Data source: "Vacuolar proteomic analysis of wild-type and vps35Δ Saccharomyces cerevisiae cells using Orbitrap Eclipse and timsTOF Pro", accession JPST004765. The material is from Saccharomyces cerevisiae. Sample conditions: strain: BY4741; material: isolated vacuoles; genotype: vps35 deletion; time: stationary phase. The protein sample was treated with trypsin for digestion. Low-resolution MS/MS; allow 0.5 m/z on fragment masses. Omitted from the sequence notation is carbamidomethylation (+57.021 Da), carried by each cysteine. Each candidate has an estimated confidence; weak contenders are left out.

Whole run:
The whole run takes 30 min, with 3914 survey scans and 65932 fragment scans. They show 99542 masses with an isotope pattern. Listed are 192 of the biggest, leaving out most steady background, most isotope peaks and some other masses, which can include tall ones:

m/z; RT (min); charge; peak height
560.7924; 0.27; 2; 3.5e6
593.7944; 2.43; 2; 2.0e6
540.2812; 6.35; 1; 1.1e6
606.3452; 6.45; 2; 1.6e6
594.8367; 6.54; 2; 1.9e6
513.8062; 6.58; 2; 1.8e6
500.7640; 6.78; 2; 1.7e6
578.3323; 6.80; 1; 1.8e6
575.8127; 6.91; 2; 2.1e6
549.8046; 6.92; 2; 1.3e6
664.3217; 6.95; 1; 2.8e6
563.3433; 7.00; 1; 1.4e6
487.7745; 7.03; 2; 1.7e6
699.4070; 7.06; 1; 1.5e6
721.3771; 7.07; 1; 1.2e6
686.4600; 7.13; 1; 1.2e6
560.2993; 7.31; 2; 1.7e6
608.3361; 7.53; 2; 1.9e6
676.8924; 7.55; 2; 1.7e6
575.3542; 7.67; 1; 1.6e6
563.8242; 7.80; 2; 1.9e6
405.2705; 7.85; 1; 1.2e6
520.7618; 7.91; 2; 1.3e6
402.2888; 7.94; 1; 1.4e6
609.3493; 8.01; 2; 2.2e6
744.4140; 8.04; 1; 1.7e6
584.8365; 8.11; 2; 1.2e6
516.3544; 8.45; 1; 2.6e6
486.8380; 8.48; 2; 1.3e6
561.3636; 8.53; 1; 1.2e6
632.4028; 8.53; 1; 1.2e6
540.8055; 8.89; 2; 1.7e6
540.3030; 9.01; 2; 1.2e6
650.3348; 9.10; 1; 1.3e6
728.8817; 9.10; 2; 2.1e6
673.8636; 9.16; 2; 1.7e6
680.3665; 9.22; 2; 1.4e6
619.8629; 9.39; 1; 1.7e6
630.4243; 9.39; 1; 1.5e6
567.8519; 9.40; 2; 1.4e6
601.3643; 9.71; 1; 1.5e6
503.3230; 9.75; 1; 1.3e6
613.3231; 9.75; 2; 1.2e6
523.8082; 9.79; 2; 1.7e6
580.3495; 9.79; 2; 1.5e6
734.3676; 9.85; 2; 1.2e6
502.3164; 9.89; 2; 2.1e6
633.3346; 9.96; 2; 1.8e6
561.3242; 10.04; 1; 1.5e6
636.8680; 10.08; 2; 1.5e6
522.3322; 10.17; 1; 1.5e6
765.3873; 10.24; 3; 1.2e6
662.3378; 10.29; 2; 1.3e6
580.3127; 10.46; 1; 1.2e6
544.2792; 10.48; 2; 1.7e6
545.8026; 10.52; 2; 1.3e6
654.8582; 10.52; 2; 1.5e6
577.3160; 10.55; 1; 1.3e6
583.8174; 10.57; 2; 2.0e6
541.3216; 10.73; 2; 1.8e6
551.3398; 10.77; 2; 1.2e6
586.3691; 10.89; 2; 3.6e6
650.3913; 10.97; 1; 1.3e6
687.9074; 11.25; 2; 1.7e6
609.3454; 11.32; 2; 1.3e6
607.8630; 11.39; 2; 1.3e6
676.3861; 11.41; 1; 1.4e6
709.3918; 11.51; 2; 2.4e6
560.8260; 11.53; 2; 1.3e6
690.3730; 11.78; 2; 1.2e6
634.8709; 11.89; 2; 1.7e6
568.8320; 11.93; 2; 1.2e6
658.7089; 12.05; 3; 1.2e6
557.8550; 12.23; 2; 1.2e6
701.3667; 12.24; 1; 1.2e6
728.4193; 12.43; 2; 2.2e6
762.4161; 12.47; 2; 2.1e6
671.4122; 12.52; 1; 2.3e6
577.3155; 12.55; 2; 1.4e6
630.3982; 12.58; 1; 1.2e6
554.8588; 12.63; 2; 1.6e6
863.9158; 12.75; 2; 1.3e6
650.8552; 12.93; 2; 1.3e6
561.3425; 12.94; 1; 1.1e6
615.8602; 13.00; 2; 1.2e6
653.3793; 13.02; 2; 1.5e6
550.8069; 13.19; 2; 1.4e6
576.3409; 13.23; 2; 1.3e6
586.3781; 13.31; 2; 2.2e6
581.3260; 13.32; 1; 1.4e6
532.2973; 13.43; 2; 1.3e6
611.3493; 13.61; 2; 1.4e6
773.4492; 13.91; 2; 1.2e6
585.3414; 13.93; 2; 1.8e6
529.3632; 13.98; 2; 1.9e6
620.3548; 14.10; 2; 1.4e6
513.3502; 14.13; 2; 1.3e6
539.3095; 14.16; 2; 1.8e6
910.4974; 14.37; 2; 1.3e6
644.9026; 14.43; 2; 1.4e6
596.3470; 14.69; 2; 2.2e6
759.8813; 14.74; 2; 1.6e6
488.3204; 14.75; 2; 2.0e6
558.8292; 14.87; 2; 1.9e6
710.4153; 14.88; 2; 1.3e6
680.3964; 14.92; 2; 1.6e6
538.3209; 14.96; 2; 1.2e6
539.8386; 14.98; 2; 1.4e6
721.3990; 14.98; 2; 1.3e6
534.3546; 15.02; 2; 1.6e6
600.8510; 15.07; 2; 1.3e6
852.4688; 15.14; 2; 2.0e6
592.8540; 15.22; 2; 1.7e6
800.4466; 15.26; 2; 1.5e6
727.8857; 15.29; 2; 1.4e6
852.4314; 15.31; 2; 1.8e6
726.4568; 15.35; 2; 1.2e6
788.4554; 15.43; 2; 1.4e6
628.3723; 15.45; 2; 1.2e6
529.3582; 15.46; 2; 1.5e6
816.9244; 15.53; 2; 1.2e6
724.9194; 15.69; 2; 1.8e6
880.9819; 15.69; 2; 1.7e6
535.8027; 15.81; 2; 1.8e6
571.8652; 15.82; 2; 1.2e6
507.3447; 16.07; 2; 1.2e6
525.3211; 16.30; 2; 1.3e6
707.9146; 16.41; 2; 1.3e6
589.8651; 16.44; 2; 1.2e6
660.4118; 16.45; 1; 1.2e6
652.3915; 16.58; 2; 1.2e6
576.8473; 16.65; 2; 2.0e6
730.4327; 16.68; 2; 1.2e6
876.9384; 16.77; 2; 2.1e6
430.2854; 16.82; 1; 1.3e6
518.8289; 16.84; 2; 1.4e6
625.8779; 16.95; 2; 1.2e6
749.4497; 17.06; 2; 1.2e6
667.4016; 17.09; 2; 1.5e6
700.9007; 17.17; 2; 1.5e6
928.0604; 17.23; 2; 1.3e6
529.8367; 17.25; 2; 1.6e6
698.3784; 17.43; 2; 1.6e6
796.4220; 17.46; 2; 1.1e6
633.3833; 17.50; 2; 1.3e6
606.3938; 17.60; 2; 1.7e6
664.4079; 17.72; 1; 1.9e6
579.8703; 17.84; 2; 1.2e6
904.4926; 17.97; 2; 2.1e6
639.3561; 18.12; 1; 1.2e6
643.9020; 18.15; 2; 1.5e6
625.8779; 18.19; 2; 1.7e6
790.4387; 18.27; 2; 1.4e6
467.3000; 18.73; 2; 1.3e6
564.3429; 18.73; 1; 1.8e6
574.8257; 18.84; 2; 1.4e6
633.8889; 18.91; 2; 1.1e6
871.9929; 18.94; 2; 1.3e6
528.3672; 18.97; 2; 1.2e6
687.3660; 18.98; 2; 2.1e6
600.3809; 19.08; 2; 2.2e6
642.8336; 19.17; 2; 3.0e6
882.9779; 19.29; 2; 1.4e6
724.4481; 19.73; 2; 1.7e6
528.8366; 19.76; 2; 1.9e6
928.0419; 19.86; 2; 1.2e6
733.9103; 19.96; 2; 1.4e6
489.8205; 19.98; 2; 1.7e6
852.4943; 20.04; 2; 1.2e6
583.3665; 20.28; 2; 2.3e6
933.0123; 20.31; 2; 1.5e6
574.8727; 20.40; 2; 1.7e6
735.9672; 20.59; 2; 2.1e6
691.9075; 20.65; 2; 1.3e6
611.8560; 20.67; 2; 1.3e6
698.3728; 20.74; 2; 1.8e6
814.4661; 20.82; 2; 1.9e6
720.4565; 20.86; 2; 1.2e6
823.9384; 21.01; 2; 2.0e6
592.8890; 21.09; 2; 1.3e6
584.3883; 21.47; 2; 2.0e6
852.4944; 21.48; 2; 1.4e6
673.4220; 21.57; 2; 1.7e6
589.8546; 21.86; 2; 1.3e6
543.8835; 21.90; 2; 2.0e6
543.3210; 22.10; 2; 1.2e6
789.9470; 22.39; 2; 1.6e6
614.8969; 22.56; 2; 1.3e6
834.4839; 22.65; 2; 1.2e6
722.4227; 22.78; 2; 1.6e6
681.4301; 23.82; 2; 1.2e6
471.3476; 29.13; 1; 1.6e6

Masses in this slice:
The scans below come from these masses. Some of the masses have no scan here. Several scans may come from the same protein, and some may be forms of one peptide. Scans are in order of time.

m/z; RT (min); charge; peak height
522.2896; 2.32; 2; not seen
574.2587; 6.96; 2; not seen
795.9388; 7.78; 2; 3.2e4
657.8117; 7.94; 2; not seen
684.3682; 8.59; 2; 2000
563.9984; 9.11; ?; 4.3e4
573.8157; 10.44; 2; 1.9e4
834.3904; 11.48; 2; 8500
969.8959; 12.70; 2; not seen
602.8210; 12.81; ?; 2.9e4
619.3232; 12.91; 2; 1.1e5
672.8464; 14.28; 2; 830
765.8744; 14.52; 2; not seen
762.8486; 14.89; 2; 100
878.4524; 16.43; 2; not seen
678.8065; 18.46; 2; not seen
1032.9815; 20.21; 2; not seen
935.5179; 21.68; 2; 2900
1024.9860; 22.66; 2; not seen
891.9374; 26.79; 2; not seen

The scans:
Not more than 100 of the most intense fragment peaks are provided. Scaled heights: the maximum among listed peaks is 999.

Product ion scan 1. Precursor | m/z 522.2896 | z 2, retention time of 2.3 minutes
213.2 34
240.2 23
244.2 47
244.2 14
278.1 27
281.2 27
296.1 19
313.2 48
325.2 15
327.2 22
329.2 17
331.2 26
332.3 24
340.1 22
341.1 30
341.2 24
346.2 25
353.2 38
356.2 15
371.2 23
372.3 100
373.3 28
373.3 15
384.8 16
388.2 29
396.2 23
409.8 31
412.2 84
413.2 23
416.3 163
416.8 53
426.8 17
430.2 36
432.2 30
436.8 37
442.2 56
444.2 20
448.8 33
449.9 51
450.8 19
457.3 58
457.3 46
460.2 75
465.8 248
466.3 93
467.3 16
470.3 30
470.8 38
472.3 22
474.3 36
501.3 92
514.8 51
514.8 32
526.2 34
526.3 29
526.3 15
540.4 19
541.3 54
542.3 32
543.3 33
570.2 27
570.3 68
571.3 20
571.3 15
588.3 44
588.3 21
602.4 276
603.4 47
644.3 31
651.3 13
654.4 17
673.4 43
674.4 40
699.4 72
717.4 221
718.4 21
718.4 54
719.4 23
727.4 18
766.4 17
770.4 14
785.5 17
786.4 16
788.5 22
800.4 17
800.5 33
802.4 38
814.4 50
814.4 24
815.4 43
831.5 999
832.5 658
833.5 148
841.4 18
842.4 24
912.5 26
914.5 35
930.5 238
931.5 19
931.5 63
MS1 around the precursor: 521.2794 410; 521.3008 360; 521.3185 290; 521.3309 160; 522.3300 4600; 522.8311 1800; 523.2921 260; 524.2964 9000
Assigned peaks: 213.2 = b2, 244.2 = y2, 327.2 = b3, 372.3 = y3, 373.3 = y3 M+1, 416.3 = y7 2+, 442.2 = b4, 465.8 = y8 2+, 501.3 = y4, 526.2 = b5-NH3, 543.3 = b5, 602.4 = y5, 603.4 = y5 M+1, 699.4 = y6-H2O, 717.4 = y6, 718.4 = y6 M+1, 800.5 = b7, 814.4 = y7-NH3, 831.5 = y7, 832.5 = y7 M+1, 912.5 = y8-H2O, 930.5 = y8, 931.5 = y8 M+1
Peptide candidates: {"IVNDTEKPK": 0.99}
Protein: Heat shock protein 42 (HSP42, Q12329)

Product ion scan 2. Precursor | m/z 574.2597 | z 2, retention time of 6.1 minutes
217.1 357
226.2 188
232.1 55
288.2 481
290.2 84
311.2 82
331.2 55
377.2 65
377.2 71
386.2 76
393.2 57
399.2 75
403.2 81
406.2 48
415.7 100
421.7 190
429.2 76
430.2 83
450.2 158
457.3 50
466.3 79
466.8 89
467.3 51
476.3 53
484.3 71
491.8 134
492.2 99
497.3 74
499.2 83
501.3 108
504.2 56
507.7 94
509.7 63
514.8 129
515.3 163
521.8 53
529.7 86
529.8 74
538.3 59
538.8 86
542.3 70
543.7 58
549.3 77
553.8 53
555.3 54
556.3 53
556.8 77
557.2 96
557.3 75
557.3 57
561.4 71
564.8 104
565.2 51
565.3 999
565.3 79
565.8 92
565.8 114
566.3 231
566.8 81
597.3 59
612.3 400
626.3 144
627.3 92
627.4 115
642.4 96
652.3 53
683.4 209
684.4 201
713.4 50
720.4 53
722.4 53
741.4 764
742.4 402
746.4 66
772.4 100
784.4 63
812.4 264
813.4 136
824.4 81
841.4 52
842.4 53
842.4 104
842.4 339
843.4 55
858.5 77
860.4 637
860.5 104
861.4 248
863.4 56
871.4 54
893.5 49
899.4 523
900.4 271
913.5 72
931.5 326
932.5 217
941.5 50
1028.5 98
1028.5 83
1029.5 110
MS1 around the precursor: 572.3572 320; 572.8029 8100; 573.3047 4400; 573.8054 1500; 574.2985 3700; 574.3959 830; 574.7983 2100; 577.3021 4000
Assigned peaks: 217.1 = b2, 288.2 = b3, 377.2 = y4, 421.7 = b8 2+ or y8-H2O 2+, 466.3 = y9 2+, 565.3 = prec-H2O 2+, 642.4 = b6, 746.4 = y7-NH3, 824.4 = b8-H2O, 842.4 = b8, 860.4 = y8, 871.4 = a9, 899.4 = b9, 900.4 = b9 M+1, 913.5 = y9-H2O, 931.5 = y9, 932.5 = y9 M+1, 1028.5 = b10
Peptide candidates: {"SEAPKEEAGET": 0.99}
Protein: Heat shock protein 42 (HSP42, Q12329)

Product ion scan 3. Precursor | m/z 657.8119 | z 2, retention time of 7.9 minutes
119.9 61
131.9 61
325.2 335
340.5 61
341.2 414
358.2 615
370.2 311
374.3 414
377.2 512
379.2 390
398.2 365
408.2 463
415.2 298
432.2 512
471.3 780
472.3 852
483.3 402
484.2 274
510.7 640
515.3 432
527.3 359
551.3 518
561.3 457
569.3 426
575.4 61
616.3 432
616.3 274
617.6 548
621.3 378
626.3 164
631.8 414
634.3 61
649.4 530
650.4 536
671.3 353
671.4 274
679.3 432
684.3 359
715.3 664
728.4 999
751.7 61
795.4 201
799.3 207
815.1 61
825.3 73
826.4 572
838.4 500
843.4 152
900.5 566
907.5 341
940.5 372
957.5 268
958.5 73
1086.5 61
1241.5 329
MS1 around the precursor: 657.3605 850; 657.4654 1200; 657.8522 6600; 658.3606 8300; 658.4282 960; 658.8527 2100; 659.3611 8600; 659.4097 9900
Assigned peaks: 358.2 = b3, 374.3 = y3, 415.2 = b4, 471.3 = y4, 472.3 = b5, 569.3 = b6-H2O, 616.3 = a7, 626.3 = b7-H2O, 671.3 = y6, 715.3 = b8, 728.4 = y7, 825.3 = y8-H2O, 843.4 = y8, 900.5 = y9, 957.5 = y10, 958.5 = y10 M+1, 1086.5 = y11
Peptide candidates: {"EVEGGDGAEPQVK": 0.99}
Protein: Chromatin structure-remodeling complex protein RSC8 (RSC8, P43609)

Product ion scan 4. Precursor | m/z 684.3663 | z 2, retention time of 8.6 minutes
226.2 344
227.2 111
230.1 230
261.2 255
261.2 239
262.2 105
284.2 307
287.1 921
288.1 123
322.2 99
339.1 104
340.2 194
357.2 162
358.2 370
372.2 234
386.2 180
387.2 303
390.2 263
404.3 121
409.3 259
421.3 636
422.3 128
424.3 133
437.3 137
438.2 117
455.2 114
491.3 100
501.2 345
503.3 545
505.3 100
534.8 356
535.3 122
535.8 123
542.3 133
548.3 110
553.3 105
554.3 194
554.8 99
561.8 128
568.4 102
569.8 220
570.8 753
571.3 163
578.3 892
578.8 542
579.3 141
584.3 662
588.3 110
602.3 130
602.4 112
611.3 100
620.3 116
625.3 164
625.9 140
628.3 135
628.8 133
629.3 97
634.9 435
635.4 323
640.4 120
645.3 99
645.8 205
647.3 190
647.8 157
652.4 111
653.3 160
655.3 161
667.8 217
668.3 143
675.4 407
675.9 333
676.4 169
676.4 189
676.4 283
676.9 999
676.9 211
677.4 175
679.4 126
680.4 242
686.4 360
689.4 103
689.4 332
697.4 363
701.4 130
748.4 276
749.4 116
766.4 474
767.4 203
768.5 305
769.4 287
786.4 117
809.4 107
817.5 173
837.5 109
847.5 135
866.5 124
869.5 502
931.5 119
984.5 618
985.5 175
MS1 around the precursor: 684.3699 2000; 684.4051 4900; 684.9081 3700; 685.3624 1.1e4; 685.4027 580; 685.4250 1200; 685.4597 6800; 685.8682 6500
Assigned peaks: 261.2 = y2, 390.2 = y3, 409.3 = a4 or y7 2+, 437.3 = b4, 503.3 = y4, 534.8 = y9 2+, 578.3 = y10 2+, 602.3 = y5, 634.9 = y11 2+, 675.4 = prec-H2O 2+, 679.4 = b6, 689.4 = y6, 748.4 = b7-H2O, 766.4 = b7, 767.4 = b7 M+1, 817.5 = y7, 847.5 = b8-H2O, 931.5 = y8
Peptide candidates: {"VLSHNQSVLENK": 0.99}
Protein: Suppressor of mar1-1 protein (SUM1, P46676)

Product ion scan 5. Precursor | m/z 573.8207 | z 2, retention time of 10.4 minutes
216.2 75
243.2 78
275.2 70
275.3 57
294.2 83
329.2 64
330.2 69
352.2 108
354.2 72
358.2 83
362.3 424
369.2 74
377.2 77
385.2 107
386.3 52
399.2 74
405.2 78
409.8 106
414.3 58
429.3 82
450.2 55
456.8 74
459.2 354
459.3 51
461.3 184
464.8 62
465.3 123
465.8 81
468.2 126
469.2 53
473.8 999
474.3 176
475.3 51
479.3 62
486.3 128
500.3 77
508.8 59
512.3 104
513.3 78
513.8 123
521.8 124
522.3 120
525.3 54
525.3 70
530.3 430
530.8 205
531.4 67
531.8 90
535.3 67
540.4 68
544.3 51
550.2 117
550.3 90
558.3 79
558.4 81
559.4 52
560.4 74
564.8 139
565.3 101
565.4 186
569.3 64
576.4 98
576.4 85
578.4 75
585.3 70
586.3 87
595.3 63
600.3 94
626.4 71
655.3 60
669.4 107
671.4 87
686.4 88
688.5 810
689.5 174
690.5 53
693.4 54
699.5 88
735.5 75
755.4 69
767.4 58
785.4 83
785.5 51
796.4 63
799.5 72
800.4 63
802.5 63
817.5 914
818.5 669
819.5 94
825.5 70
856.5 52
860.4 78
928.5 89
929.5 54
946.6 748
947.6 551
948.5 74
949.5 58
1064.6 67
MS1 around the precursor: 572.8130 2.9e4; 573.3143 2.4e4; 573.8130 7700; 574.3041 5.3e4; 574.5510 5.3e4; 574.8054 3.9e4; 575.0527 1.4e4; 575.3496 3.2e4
Assigned peaks: 275.2 = y2, 330.2 = b3, 362.3 = y3, 459.2 = b4, 461.3 = y4, 473.8 = y8 2+, 530.3 = y9 2+, 544.3 = a5, 558.4 = y5-NH3, 564.8 = prec-H2O 2+, 669.4 = b6-NH3, 671.4 = y6-NH3, 686.4 = b6, 688.5 = y6, 689.5 = y6 M+1, 767.4 = b7-H2O, 785.4 = b7, 799.5 = y7-H2O, 817.5 = y7, 928.5 = y8-H2O, 946.6 = y8, 947.6 = y8 M+1
Peptide candidates: {"SLEELNVSKK": 0.99}
Protein: Chromatin structure-remodeling complex protein RSC8 (RSC8, P43609)

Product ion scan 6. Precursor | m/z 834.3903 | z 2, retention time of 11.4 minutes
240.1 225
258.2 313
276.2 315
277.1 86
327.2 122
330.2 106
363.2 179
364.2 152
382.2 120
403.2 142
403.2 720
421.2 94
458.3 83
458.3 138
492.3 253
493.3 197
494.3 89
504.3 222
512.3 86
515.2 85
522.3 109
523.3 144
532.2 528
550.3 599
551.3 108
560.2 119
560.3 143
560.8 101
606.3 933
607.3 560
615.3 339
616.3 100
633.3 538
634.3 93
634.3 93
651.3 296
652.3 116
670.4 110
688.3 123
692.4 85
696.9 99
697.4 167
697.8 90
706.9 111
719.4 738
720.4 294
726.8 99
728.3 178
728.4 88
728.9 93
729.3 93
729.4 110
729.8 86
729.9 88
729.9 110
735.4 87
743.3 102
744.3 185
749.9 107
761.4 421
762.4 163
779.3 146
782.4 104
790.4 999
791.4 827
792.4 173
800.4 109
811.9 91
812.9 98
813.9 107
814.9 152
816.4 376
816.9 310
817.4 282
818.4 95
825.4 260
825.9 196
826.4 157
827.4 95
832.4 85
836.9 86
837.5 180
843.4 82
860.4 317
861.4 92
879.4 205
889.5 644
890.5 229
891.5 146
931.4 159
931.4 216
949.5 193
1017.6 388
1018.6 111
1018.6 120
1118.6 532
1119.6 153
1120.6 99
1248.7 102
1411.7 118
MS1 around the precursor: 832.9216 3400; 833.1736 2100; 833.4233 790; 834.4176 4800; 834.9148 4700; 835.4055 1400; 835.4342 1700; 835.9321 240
Assigned peaks: 240.1 = b2-H2O, 258.2 = b2, 276.2 = y2, 363.2 = y3, 403.2 = b3-H2O, 421.2 = b3, 492.3 = y4, 522.3 = a4, 532.2 = b4-H2O, 550.3 = b4, 551.3 = b4 M+1, 606.3 = y5, 633.3 = b5-H2O, 651.3 = b5, 652.3 = b5 M+1, 719.4 = y6, 720.4 = y6 M+1, 761.4 = b6-H2O, 779.3 = b6, 790.4 = y7, 825.4 = prec-H2O 2+, 860.4 = b7-H2O, 889.5 = y8, 890.5 = y8 M+1, 931.4 = b8-H2O, 949.5 = b8, 1017.6 = y9, 1018.6 = y9 M+1, 1118.6 = y10, 1119.6 = y10 M+1
Peptide candidates: {"EQYETQVALNESEK": 0.99}
Protein: Ubiquitin carboxyl-terminal hydrolase 6 (UBP6, P43593)

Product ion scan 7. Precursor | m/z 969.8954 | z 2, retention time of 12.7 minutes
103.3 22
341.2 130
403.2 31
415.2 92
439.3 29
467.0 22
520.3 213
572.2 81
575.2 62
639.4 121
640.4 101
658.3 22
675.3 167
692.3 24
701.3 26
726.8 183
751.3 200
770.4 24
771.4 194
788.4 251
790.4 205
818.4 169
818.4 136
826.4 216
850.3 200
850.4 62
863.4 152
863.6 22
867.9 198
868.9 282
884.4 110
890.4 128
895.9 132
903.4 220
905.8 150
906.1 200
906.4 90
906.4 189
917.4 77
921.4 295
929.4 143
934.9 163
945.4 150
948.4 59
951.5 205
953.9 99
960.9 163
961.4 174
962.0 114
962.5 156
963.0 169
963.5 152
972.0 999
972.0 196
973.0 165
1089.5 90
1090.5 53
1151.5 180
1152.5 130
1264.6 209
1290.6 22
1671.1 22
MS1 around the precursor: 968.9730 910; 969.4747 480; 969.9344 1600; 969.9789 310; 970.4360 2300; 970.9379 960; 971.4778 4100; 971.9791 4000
Assigned peaks: 403.2 = a4, 520.3 = y4, 658.3 = b6-NH3, 675.3 = b6, 770.4 = b7-H2O, 788.4 = b7, 850.3 = y7, 868.9 = y15 2+, 903.4 = b8, 921.4 = y8, 960.9 = prec-H2O 2+, 1089.5 = b10, 1090.5 = b10 M+1, 1151.5 = y10, 1152.5 = y10 M+1, 1264.6 = y11
Peptide candidates: {"AMVEDELDDAQDSDETR": 0.80}
Protein: T-complex protein 1 subunit zeta (CCT6, P39079), if the peptide is right

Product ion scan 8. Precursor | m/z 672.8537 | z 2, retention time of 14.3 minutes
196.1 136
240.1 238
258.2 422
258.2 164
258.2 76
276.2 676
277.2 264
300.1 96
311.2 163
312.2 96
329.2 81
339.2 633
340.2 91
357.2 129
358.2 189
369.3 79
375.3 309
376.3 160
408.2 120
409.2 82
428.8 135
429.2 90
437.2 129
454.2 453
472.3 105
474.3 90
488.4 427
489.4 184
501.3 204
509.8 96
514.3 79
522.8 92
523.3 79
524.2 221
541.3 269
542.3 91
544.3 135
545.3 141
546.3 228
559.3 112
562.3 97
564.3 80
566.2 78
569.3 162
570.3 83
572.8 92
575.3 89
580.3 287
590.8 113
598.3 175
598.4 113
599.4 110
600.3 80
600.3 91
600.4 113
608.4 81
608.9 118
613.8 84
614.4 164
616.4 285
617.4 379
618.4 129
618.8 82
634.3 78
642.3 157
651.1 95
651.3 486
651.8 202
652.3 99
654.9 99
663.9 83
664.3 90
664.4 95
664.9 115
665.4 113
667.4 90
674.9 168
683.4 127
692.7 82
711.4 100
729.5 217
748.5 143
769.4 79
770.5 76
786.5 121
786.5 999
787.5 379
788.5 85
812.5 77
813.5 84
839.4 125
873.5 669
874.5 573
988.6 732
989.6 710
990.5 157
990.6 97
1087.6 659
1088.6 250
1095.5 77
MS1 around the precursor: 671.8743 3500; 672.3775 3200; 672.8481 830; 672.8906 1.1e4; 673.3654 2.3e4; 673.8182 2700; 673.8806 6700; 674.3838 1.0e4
Assigned peaks: 240.1 = b2-H2O, 258.2 = b2, 276.2 = y2, 329.2 = a3, 339.2 = b3-H2O, 357.2 = b3, 375.3 = y3, 454.2 = b4-H2O, 472.3 = b4, 488.4 = y4, 489.4 = y4 M+1, 541.3 = b5-H2O, 544.3 = y10 2+, 559.3 = b5, 598.3 = b6-H2O, 608.4 = y11 2+, 616.4 = y5, 663.9 = prec-H2O 2+, 711.4 = b7-H2O, 729.5 = y6, 769.4 = y7-NH3, 786.5 = y7, 787.5 = y7 M+1, 839.4 = b8-H2O, 873.5 = y8, 988.6 = y9, 1087.6 = y10, 1088.6 = y10 M+1
Peptide candidates: {"EQVDSGIQLVEK": 0.99}
Protein: Chromatin structure-remodeling complex protein RSC8 (RSC8, P43609)

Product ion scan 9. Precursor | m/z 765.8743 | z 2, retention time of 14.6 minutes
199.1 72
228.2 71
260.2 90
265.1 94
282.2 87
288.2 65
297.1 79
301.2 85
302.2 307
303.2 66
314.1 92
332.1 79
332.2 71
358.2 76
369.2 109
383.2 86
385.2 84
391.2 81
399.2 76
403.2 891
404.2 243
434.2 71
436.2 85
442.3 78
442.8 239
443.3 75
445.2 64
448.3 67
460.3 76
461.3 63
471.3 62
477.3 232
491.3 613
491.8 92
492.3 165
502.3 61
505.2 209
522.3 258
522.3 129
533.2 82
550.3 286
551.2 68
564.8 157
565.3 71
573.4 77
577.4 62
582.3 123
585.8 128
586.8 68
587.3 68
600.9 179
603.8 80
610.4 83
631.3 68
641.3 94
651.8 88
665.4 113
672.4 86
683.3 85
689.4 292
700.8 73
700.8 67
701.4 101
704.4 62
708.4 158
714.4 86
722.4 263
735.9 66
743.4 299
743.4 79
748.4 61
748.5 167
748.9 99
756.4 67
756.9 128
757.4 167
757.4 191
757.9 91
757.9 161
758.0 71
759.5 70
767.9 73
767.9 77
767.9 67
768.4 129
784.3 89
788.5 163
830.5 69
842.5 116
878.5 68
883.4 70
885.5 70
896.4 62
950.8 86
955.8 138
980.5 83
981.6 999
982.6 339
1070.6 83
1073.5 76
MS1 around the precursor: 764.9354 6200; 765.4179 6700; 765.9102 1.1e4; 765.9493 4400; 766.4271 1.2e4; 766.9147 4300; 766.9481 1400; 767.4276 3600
Assigned peaks: 260.2 = y2, 314.1 = b3-H2O or y3-NH3, 332.1 = b3, 385.2 = b4-H2O, 403.2 = b4, 404.2 = b4 M+1, 442.3 = y4-H2O, 442.8 = y8 2+, 460.3 = y4, 491.3 = y9 2+, 522.3 = a5, 550.3 = b5, 551.2 = b5 M+1, 564.8 = y10 2+, 573.4 = y5, 708.4 = y13 2+, 756.9 = prec-H2O 2+, 784.3 = b7, 981.6 = y9, 982.6 = y9 M+1
Peptide candidates: {"DSEAFPHSSIEALK": 0.99}
Protein: Suppressor of mar1-1 protein (SUM1, P46676)

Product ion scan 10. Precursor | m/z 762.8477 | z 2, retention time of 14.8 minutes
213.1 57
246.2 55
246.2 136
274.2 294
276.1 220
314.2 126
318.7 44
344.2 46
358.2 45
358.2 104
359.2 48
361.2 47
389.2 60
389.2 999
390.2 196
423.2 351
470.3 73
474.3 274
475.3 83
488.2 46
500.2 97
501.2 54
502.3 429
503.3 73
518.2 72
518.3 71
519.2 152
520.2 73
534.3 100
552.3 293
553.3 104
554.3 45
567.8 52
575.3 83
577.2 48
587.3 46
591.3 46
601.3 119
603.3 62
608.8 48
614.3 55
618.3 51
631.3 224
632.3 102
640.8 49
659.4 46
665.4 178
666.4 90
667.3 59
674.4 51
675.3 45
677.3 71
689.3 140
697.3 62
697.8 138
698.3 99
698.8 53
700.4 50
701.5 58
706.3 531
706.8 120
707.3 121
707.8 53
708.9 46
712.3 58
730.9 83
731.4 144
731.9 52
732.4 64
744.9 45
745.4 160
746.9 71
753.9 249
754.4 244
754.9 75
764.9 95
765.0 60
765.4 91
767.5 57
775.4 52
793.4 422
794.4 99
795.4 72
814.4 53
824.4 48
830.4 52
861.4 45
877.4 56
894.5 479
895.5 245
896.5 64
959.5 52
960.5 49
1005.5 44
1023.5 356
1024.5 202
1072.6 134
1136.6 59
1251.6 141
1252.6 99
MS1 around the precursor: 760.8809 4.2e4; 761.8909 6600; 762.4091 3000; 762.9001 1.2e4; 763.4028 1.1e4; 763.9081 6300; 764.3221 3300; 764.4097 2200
Assigned peaks: 246.2 = a2, 274.2 = b2, 276.1 = y2, 361.2 = a3, 389.2 = b3, 390.2 = b3 M+1, 423.2 = y3, 474.3 = a4, 502.3 = b4, 503.3 = b4 M+1, 534.3 = y4-H2O, 552.3 = y4, 553.3 = y4 M+1, 603.3 = a5, 631.3 = b5, 632.3 = b5 M+1, 665.4 = y5, 666.4 = y5 M+1, 706.3 = y11 2+, 732.4 = b6, 753.9 = prec-H2O 2+, 775.4 = y6-H2O, 793.4 = y6, 794.4 = y6 M+1, 877.4 = y7-NH3, 894.5 = y7, 895.5 = y7 M+1, 1005.5 = y8-H2O, 1023.5 = y8, 1024.5 = y8 M+1, 1136.6 = y9, 1251.6 = y10, 1252.6 = y10 M+1
Peptide candidates: {"LCDLETQLEM[Oxidation]EK": 0.99}
Protein: Chromatin structure-remodeling complex protein RSC8 (RSC8, P43609)

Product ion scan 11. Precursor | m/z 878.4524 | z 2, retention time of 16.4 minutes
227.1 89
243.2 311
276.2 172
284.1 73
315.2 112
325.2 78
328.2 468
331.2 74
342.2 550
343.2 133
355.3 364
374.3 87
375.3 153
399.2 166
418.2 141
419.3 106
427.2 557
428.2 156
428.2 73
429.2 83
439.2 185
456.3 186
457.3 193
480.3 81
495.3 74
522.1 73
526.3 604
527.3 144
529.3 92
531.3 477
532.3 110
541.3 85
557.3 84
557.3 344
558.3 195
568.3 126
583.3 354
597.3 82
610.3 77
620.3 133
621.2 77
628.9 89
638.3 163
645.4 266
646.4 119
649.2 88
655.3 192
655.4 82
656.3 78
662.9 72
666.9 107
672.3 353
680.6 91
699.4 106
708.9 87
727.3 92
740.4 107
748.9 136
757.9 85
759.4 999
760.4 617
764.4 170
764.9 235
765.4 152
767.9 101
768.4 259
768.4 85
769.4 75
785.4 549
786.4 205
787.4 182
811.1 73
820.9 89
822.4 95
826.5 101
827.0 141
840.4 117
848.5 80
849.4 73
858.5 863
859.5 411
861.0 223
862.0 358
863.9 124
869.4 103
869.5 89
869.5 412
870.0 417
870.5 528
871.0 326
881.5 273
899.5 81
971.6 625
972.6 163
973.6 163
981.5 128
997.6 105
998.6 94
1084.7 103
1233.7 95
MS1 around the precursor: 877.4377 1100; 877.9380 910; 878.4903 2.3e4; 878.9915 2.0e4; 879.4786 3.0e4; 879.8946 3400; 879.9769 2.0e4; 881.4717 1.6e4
Assigned peaks: 243.2 = b2, 325.2 = b3-NH3, 342.2 = b3, 418.2 = y3, 439.2 = b4-NH3, 456.3 = b4, 529.3 = a5, 531.3 = y4, 532.3 = y4 M+1, 557.3 = b5, 645.4 = y5, 646.4 = y5 M+1, 655.3 = b6-NH3, 672.3 = b6, 759.4 = y6, 760.4 = y6 M+1, 768.4 = b7-NH3, 785.4 = b7, 786.4 = b7 M+1, 858.5 = y7, 859.5 = y7 M+1, 869.5 = prec-H2O 2+, 881.5 = b8-NH3, 971.6 = y8, 972.6 = y8 M+1, 997.6 = b9, 1084.7 = y9
Peptide candidates: {"NQVNTDILVNNLNER": 0.99}
Protein: Suppressor of mar1-1 protein (SUM1, P46676)

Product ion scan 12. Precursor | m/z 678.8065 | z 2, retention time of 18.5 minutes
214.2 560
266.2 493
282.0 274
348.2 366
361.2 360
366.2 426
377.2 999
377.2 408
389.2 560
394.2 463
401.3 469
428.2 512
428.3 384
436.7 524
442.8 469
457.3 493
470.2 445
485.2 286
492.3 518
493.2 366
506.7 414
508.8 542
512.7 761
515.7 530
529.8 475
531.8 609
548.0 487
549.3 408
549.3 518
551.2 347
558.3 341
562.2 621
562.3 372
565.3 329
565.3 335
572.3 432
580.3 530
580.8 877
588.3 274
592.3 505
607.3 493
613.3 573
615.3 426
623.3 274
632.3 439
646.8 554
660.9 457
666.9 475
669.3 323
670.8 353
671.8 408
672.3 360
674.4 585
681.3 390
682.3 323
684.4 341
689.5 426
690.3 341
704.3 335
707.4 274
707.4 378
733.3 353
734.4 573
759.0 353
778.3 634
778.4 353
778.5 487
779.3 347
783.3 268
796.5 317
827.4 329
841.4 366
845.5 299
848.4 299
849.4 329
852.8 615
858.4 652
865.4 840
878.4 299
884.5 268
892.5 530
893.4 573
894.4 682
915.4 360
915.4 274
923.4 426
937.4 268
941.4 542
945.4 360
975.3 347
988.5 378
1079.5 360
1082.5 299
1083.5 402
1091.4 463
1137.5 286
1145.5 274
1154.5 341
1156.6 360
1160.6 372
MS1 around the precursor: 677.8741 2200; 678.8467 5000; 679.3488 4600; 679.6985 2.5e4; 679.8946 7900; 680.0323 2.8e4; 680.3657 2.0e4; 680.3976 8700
Assigned peaks: 214.2 = b2, 377.2 = b3, 492.3 = b4, 707.4 = y6, 778.3 = y7, 848.4 = y8-NH3, 865.4 = y8, 893.4 = b8, 1137.5 = b10-NH3, 1154.5 = b10
Peptide candidates: {"NVYDSAQDFNAL": 0.90}
Protein: Chromatin structure-remodeling complex protein RSC8 (RSC8, P43609)

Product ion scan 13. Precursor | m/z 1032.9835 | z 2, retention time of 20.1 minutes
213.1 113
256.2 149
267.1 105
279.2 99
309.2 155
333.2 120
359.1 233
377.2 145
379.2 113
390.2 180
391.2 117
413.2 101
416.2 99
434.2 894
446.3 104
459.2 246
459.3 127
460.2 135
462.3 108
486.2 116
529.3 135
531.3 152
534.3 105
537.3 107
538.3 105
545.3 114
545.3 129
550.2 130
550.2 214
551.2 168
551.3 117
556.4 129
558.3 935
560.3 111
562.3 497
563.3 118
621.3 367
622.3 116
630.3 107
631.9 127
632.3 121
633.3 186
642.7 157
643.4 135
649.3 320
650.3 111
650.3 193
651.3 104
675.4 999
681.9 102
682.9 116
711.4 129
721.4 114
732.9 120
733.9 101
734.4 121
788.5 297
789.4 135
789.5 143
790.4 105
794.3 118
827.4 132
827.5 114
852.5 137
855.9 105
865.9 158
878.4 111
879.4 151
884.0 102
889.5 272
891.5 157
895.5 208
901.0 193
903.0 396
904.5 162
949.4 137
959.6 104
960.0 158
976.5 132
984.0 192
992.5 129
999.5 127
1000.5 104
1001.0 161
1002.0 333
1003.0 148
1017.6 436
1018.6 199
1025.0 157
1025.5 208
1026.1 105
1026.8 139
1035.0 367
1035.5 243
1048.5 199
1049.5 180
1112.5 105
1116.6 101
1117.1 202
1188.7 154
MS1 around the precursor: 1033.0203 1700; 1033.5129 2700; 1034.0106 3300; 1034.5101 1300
Assigned peaks: 359.1 = y3-H2O, 377.2 = y3, 390.2 = b3, 416.2 = y4-H2O, 434.2 = y4, 545.3 = y5-NH3, 550.2 = b4, 562.3 = y5, 563.3 = y5 M+1, 621.3 = a5, 649.3 = b5, 650.3 = b5 M+1, 675.4 = y6, 788.5 = y7, 789.4 = y7 M+1, 878.4 = b7, 889.5 = y8, 903.0 = y16 2+, 949.4 = b8, 976.5 = y17 2+, 1017.6 = y9, 1018.6 = y9 M+1, 1048.5 = b9, 1116.6 = y10
Peptide candidates: {"LM[Oxidation]ECVNDAVQTLLQGDDK": 0.99}
Protein: Chromatin structure-remodeling complex protein RSC8 (RSC8, P43609)

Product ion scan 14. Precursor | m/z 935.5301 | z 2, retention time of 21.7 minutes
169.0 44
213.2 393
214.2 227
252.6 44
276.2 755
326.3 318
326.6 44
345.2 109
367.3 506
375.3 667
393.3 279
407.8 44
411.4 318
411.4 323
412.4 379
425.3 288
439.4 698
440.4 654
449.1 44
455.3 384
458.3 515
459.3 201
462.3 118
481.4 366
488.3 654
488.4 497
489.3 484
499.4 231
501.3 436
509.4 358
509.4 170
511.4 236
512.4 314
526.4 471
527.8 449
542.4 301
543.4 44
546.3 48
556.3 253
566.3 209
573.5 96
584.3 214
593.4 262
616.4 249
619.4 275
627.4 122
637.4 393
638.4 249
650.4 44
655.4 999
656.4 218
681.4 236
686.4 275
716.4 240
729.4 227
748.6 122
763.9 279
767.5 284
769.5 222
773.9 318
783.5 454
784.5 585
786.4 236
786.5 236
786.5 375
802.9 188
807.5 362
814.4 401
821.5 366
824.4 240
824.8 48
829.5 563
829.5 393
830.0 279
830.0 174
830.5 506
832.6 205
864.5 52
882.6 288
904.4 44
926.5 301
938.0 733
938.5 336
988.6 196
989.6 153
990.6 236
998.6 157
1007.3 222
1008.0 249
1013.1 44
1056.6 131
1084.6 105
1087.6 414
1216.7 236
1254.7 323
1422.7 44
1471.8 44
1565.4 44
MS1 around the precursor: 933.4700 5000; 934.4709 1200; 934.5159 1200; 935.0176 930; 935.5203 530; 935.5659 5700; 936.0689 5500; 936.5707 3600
Compared with scan 8, the neutral mass is about 525.35 Da heavier. The peaks in common include that scan's y2, y3, y4, y5, y6, y7, y9 and y10. Moved by the same mass: scan 8's b2 to 783.5 (b7 here), b3 to 882.6 (b8 here), b5 to 1084.6 (b10 here).
Assigned peaks: 213.2 = b2, 276.2 = y2, 326.3 = b3, 375.3 = y3, 411.4 = a4, 439.4 = b4, 488.3 = y4, 509.4 = b5-NH3, 526.4 = b5, 616.4 = y5, 627.4 = a6, 637.4 = b6-H2O, 655.4 = b6, 656.4 = b6 M+1, 716.4 = y13 2+, 729.4 = y6, 763.9 = y14-H2O 2+, 769.5 = y7-NH3, 783.5 = b7, 786.5 = y7, 829.5 = y15 2+, 864.5 = b8-H2O, 882.6 = b8, 926.5 = prec-H2O 2+, 988.6 = y9, 989.6 = y9 M+1, 1056.6 = a10, 1084.6 = b10, 1087.6 = y10, 1254.7 = b12
Peptide candidates: {"LVLISEQVDSGIQLVEK": 0.99}
Protein: Chromatin structure-remodeling complex protein RSC8 (RSC8, P43609)

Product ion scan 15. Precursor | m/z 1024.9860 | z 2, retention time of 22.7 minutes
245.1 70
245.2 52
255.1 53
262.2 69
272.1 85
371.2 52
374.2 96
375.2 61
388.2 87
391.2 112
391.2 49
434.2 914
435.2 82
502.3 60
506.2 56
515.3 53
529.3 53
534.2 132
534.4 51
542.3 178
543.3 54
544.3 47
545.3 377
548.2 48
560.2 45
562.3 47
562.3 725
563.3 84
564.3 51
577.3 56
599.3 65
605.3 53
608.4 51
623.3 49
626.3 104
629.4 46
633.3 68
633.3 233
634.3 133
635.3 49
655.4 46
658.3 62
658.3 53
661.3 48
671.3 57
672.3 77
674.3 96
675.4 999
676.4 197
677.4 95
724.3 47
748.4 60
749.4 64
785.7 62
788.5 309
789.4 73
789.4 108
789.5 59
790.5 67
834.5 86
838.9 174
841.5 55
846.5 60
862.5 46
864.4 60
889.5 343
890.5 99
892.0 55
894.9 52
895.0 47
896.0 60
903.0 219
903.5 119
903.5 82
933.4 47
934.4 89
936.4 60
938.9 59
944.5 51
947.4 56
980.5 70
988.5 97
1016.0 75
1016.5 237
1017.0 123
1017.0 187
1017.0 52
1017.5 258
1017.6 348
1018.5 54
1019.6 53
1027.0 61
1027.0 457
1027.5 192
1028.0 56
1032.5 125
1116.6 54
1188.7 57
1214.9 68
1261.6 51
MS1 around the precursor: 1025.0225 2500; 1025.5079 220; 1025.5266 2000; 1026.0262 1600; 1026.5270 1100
Relative to scan 13, this peptide measures about 15.99 Da lighter. Shared peaks include scan 13's y4, y5, y6, y7, y8, y9, y10 and y16 2+. Shifted by that mass: that scan's b3 to 374.2, b4 to 534.2, b5 to 633.3, b7 to 862.5, b8 to 933.4.
Assigned peaks: 262.2 = y2, 374.2 = b3, 434.2 = y4, 435.2 = y4 M+1, 506.2 = a4, 534.2 = b4, 545.3 = y5-NH3, 562.3 = y5, 563.3 = y5 M+1, 605.3 = a5, 633.3 = b5, 658.3 = y6-NH3, 675.4 = y6, 676.4 = y6 M+1, 788.5 = y7, 789.4 = y7 M+1, 834.5 = a7, 862.5 = b7, 889.5 = y8, 890.5 = y8 M+1, 903.0 = y16 2+, 933.4 = b8, 1017.6 = y9, 1018.5 = y9 M+1, 1032.5 = b9, 1116.6 = y10, 1261.6 = b11
Peptide candidates: {"LMECVNDAVQTLLQGDDK": 0.99}
Protein: Chromatin structure-remodeling complex protein RSC8 (RSC8, P43609)

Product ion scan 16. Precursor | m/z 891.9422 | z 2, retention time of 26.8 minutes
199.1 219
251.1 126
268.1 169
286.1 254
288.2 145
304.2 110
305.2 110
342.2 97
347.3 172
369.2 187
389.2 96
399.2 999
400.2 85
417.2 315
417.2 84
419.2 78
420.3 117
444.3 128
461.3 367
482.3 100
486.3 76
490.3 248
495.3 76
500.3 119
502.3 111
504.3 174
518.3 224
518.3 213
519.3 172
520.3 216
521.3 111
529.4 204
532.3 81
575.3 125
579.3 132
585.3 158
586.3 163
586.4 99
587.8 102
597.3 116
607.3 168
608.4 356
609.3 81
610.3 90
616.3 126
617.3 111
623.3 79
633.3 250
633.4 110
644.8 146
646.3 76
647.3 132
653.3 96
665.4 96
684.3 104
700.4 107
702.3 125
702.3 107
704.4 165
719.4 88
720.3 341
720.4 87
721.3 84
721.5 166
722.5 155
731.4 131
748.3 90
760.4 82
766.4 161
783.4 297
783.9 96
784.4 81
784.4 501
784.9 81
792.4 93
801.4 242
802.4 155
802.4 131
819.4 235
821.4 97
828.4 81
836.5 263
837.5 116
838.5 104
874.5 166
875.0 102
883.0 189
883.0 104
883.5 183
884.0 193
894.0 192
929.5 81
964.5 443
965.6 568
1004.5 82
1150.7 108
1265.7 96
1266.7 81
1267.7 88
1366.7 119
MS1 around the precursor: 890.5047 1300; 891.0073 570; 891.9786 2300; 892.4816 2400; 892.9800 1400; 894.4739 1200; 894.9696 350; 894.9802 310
Assigned peaks: 199.1 = b2-H2O, 286.1 = b3-H2O, 304.2 = b3, 347.3 = y3, 389.2 = a4, 399.2 = b4-H2O, 400.2 = b4-H2O M+1, 417.2 = b4, 444.3 = y4-NH3, 461.3 = y4, 490.3 = a5, 500.3 = b5-H2O, 518.3 = b5, 608.4 = y5, 609.3 = y5 M+1, 633.3 = b6, 702.3 = b7-H2O, 720.3 = b7, 721.5 = y6, 783.9 = y14 2+, 801.4 = b8-H2O, 802.4 = b8-H2O M+1, 819.4 = b8, 836.5 = y7, 837.5 = y7 M+1, 883.0 = prec-H2O 2+, 929.5 = b9-H2O, 964.5 = y8, 1150.7 = y10, 1265.7 = y11, 1266.7 = y11 M+1, 1366.7 = y12
Peptide candidates: {"DTSLTDSVQDLFNSLK": 0.99}
Protein: Suppressor of mar1-1 protein (SUM1, P46676)

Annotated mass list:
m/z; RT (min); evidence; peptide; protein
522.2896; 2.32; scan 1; IVNDTEKPK; HSP42
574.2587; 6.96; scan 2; SEAPKEEAGET; HSP42
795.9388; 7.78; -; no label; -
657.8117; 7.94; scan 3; EVEGGDGAEPQVK; RSC8
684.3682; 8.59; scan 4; VLSHNQSVLENK; SUM1
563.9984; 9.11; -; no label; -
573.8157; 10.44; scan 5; SLEELNVSKK; RSC8
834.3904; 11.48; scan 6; EQYETQVALNESEK; UBP6
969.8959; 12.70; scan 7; AMVEDELDDAQDSDETR (uncertain); CCT6, if the peptide is right
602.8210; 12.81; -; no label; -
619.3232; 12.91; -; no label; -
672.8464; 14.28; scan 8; EQVDSGIQLVEK; RSC8
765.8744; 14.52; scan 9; DSEAFPHSSIEALK; SUM1
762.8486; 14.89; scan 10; LCDLETQLEM[Oxidation]EK; RSC8
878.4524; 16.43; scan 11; NQVNTDILVNNLNER; SUM1
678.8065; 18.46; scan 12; NVYDSAQDFNAL; RSC8
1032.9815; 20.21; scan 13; LM[Oxidation]ECVNDAVQTLLQGDDK; RSC8
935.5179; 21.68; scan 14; LVLISEQVDSGIQLVEK; RSC8
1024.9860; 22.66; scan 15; LMECVNDAVQTLLQGDDK; RSC8
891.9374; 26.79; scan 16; DTSLTDSVQDLFNSLK; SUM1

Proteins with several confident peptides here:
- Scans 1 and 2: 2 peptides of Heat shock protein 42 (HSP42, Q12329). These scans cover residues 182-192 and 340-348 of its 375 residues.
- Scans 3, 5, 8, 10, 12, 13, 14 and 15: 7 peptides of Chromatin structure-remodeling complex protein RSC8 (RSC8, P43609). These scans cover residues 209-221, 233-244, 389-406, 447-458 and 485-511 of its 557 residues.
- Scans 4, 9, 11 and 16: 4 peptides of Suppressor of mar1-1 protein (SUM1, P46676). These scans cover residues 84-97, 118-145 and 152-166 of its 1062 residues.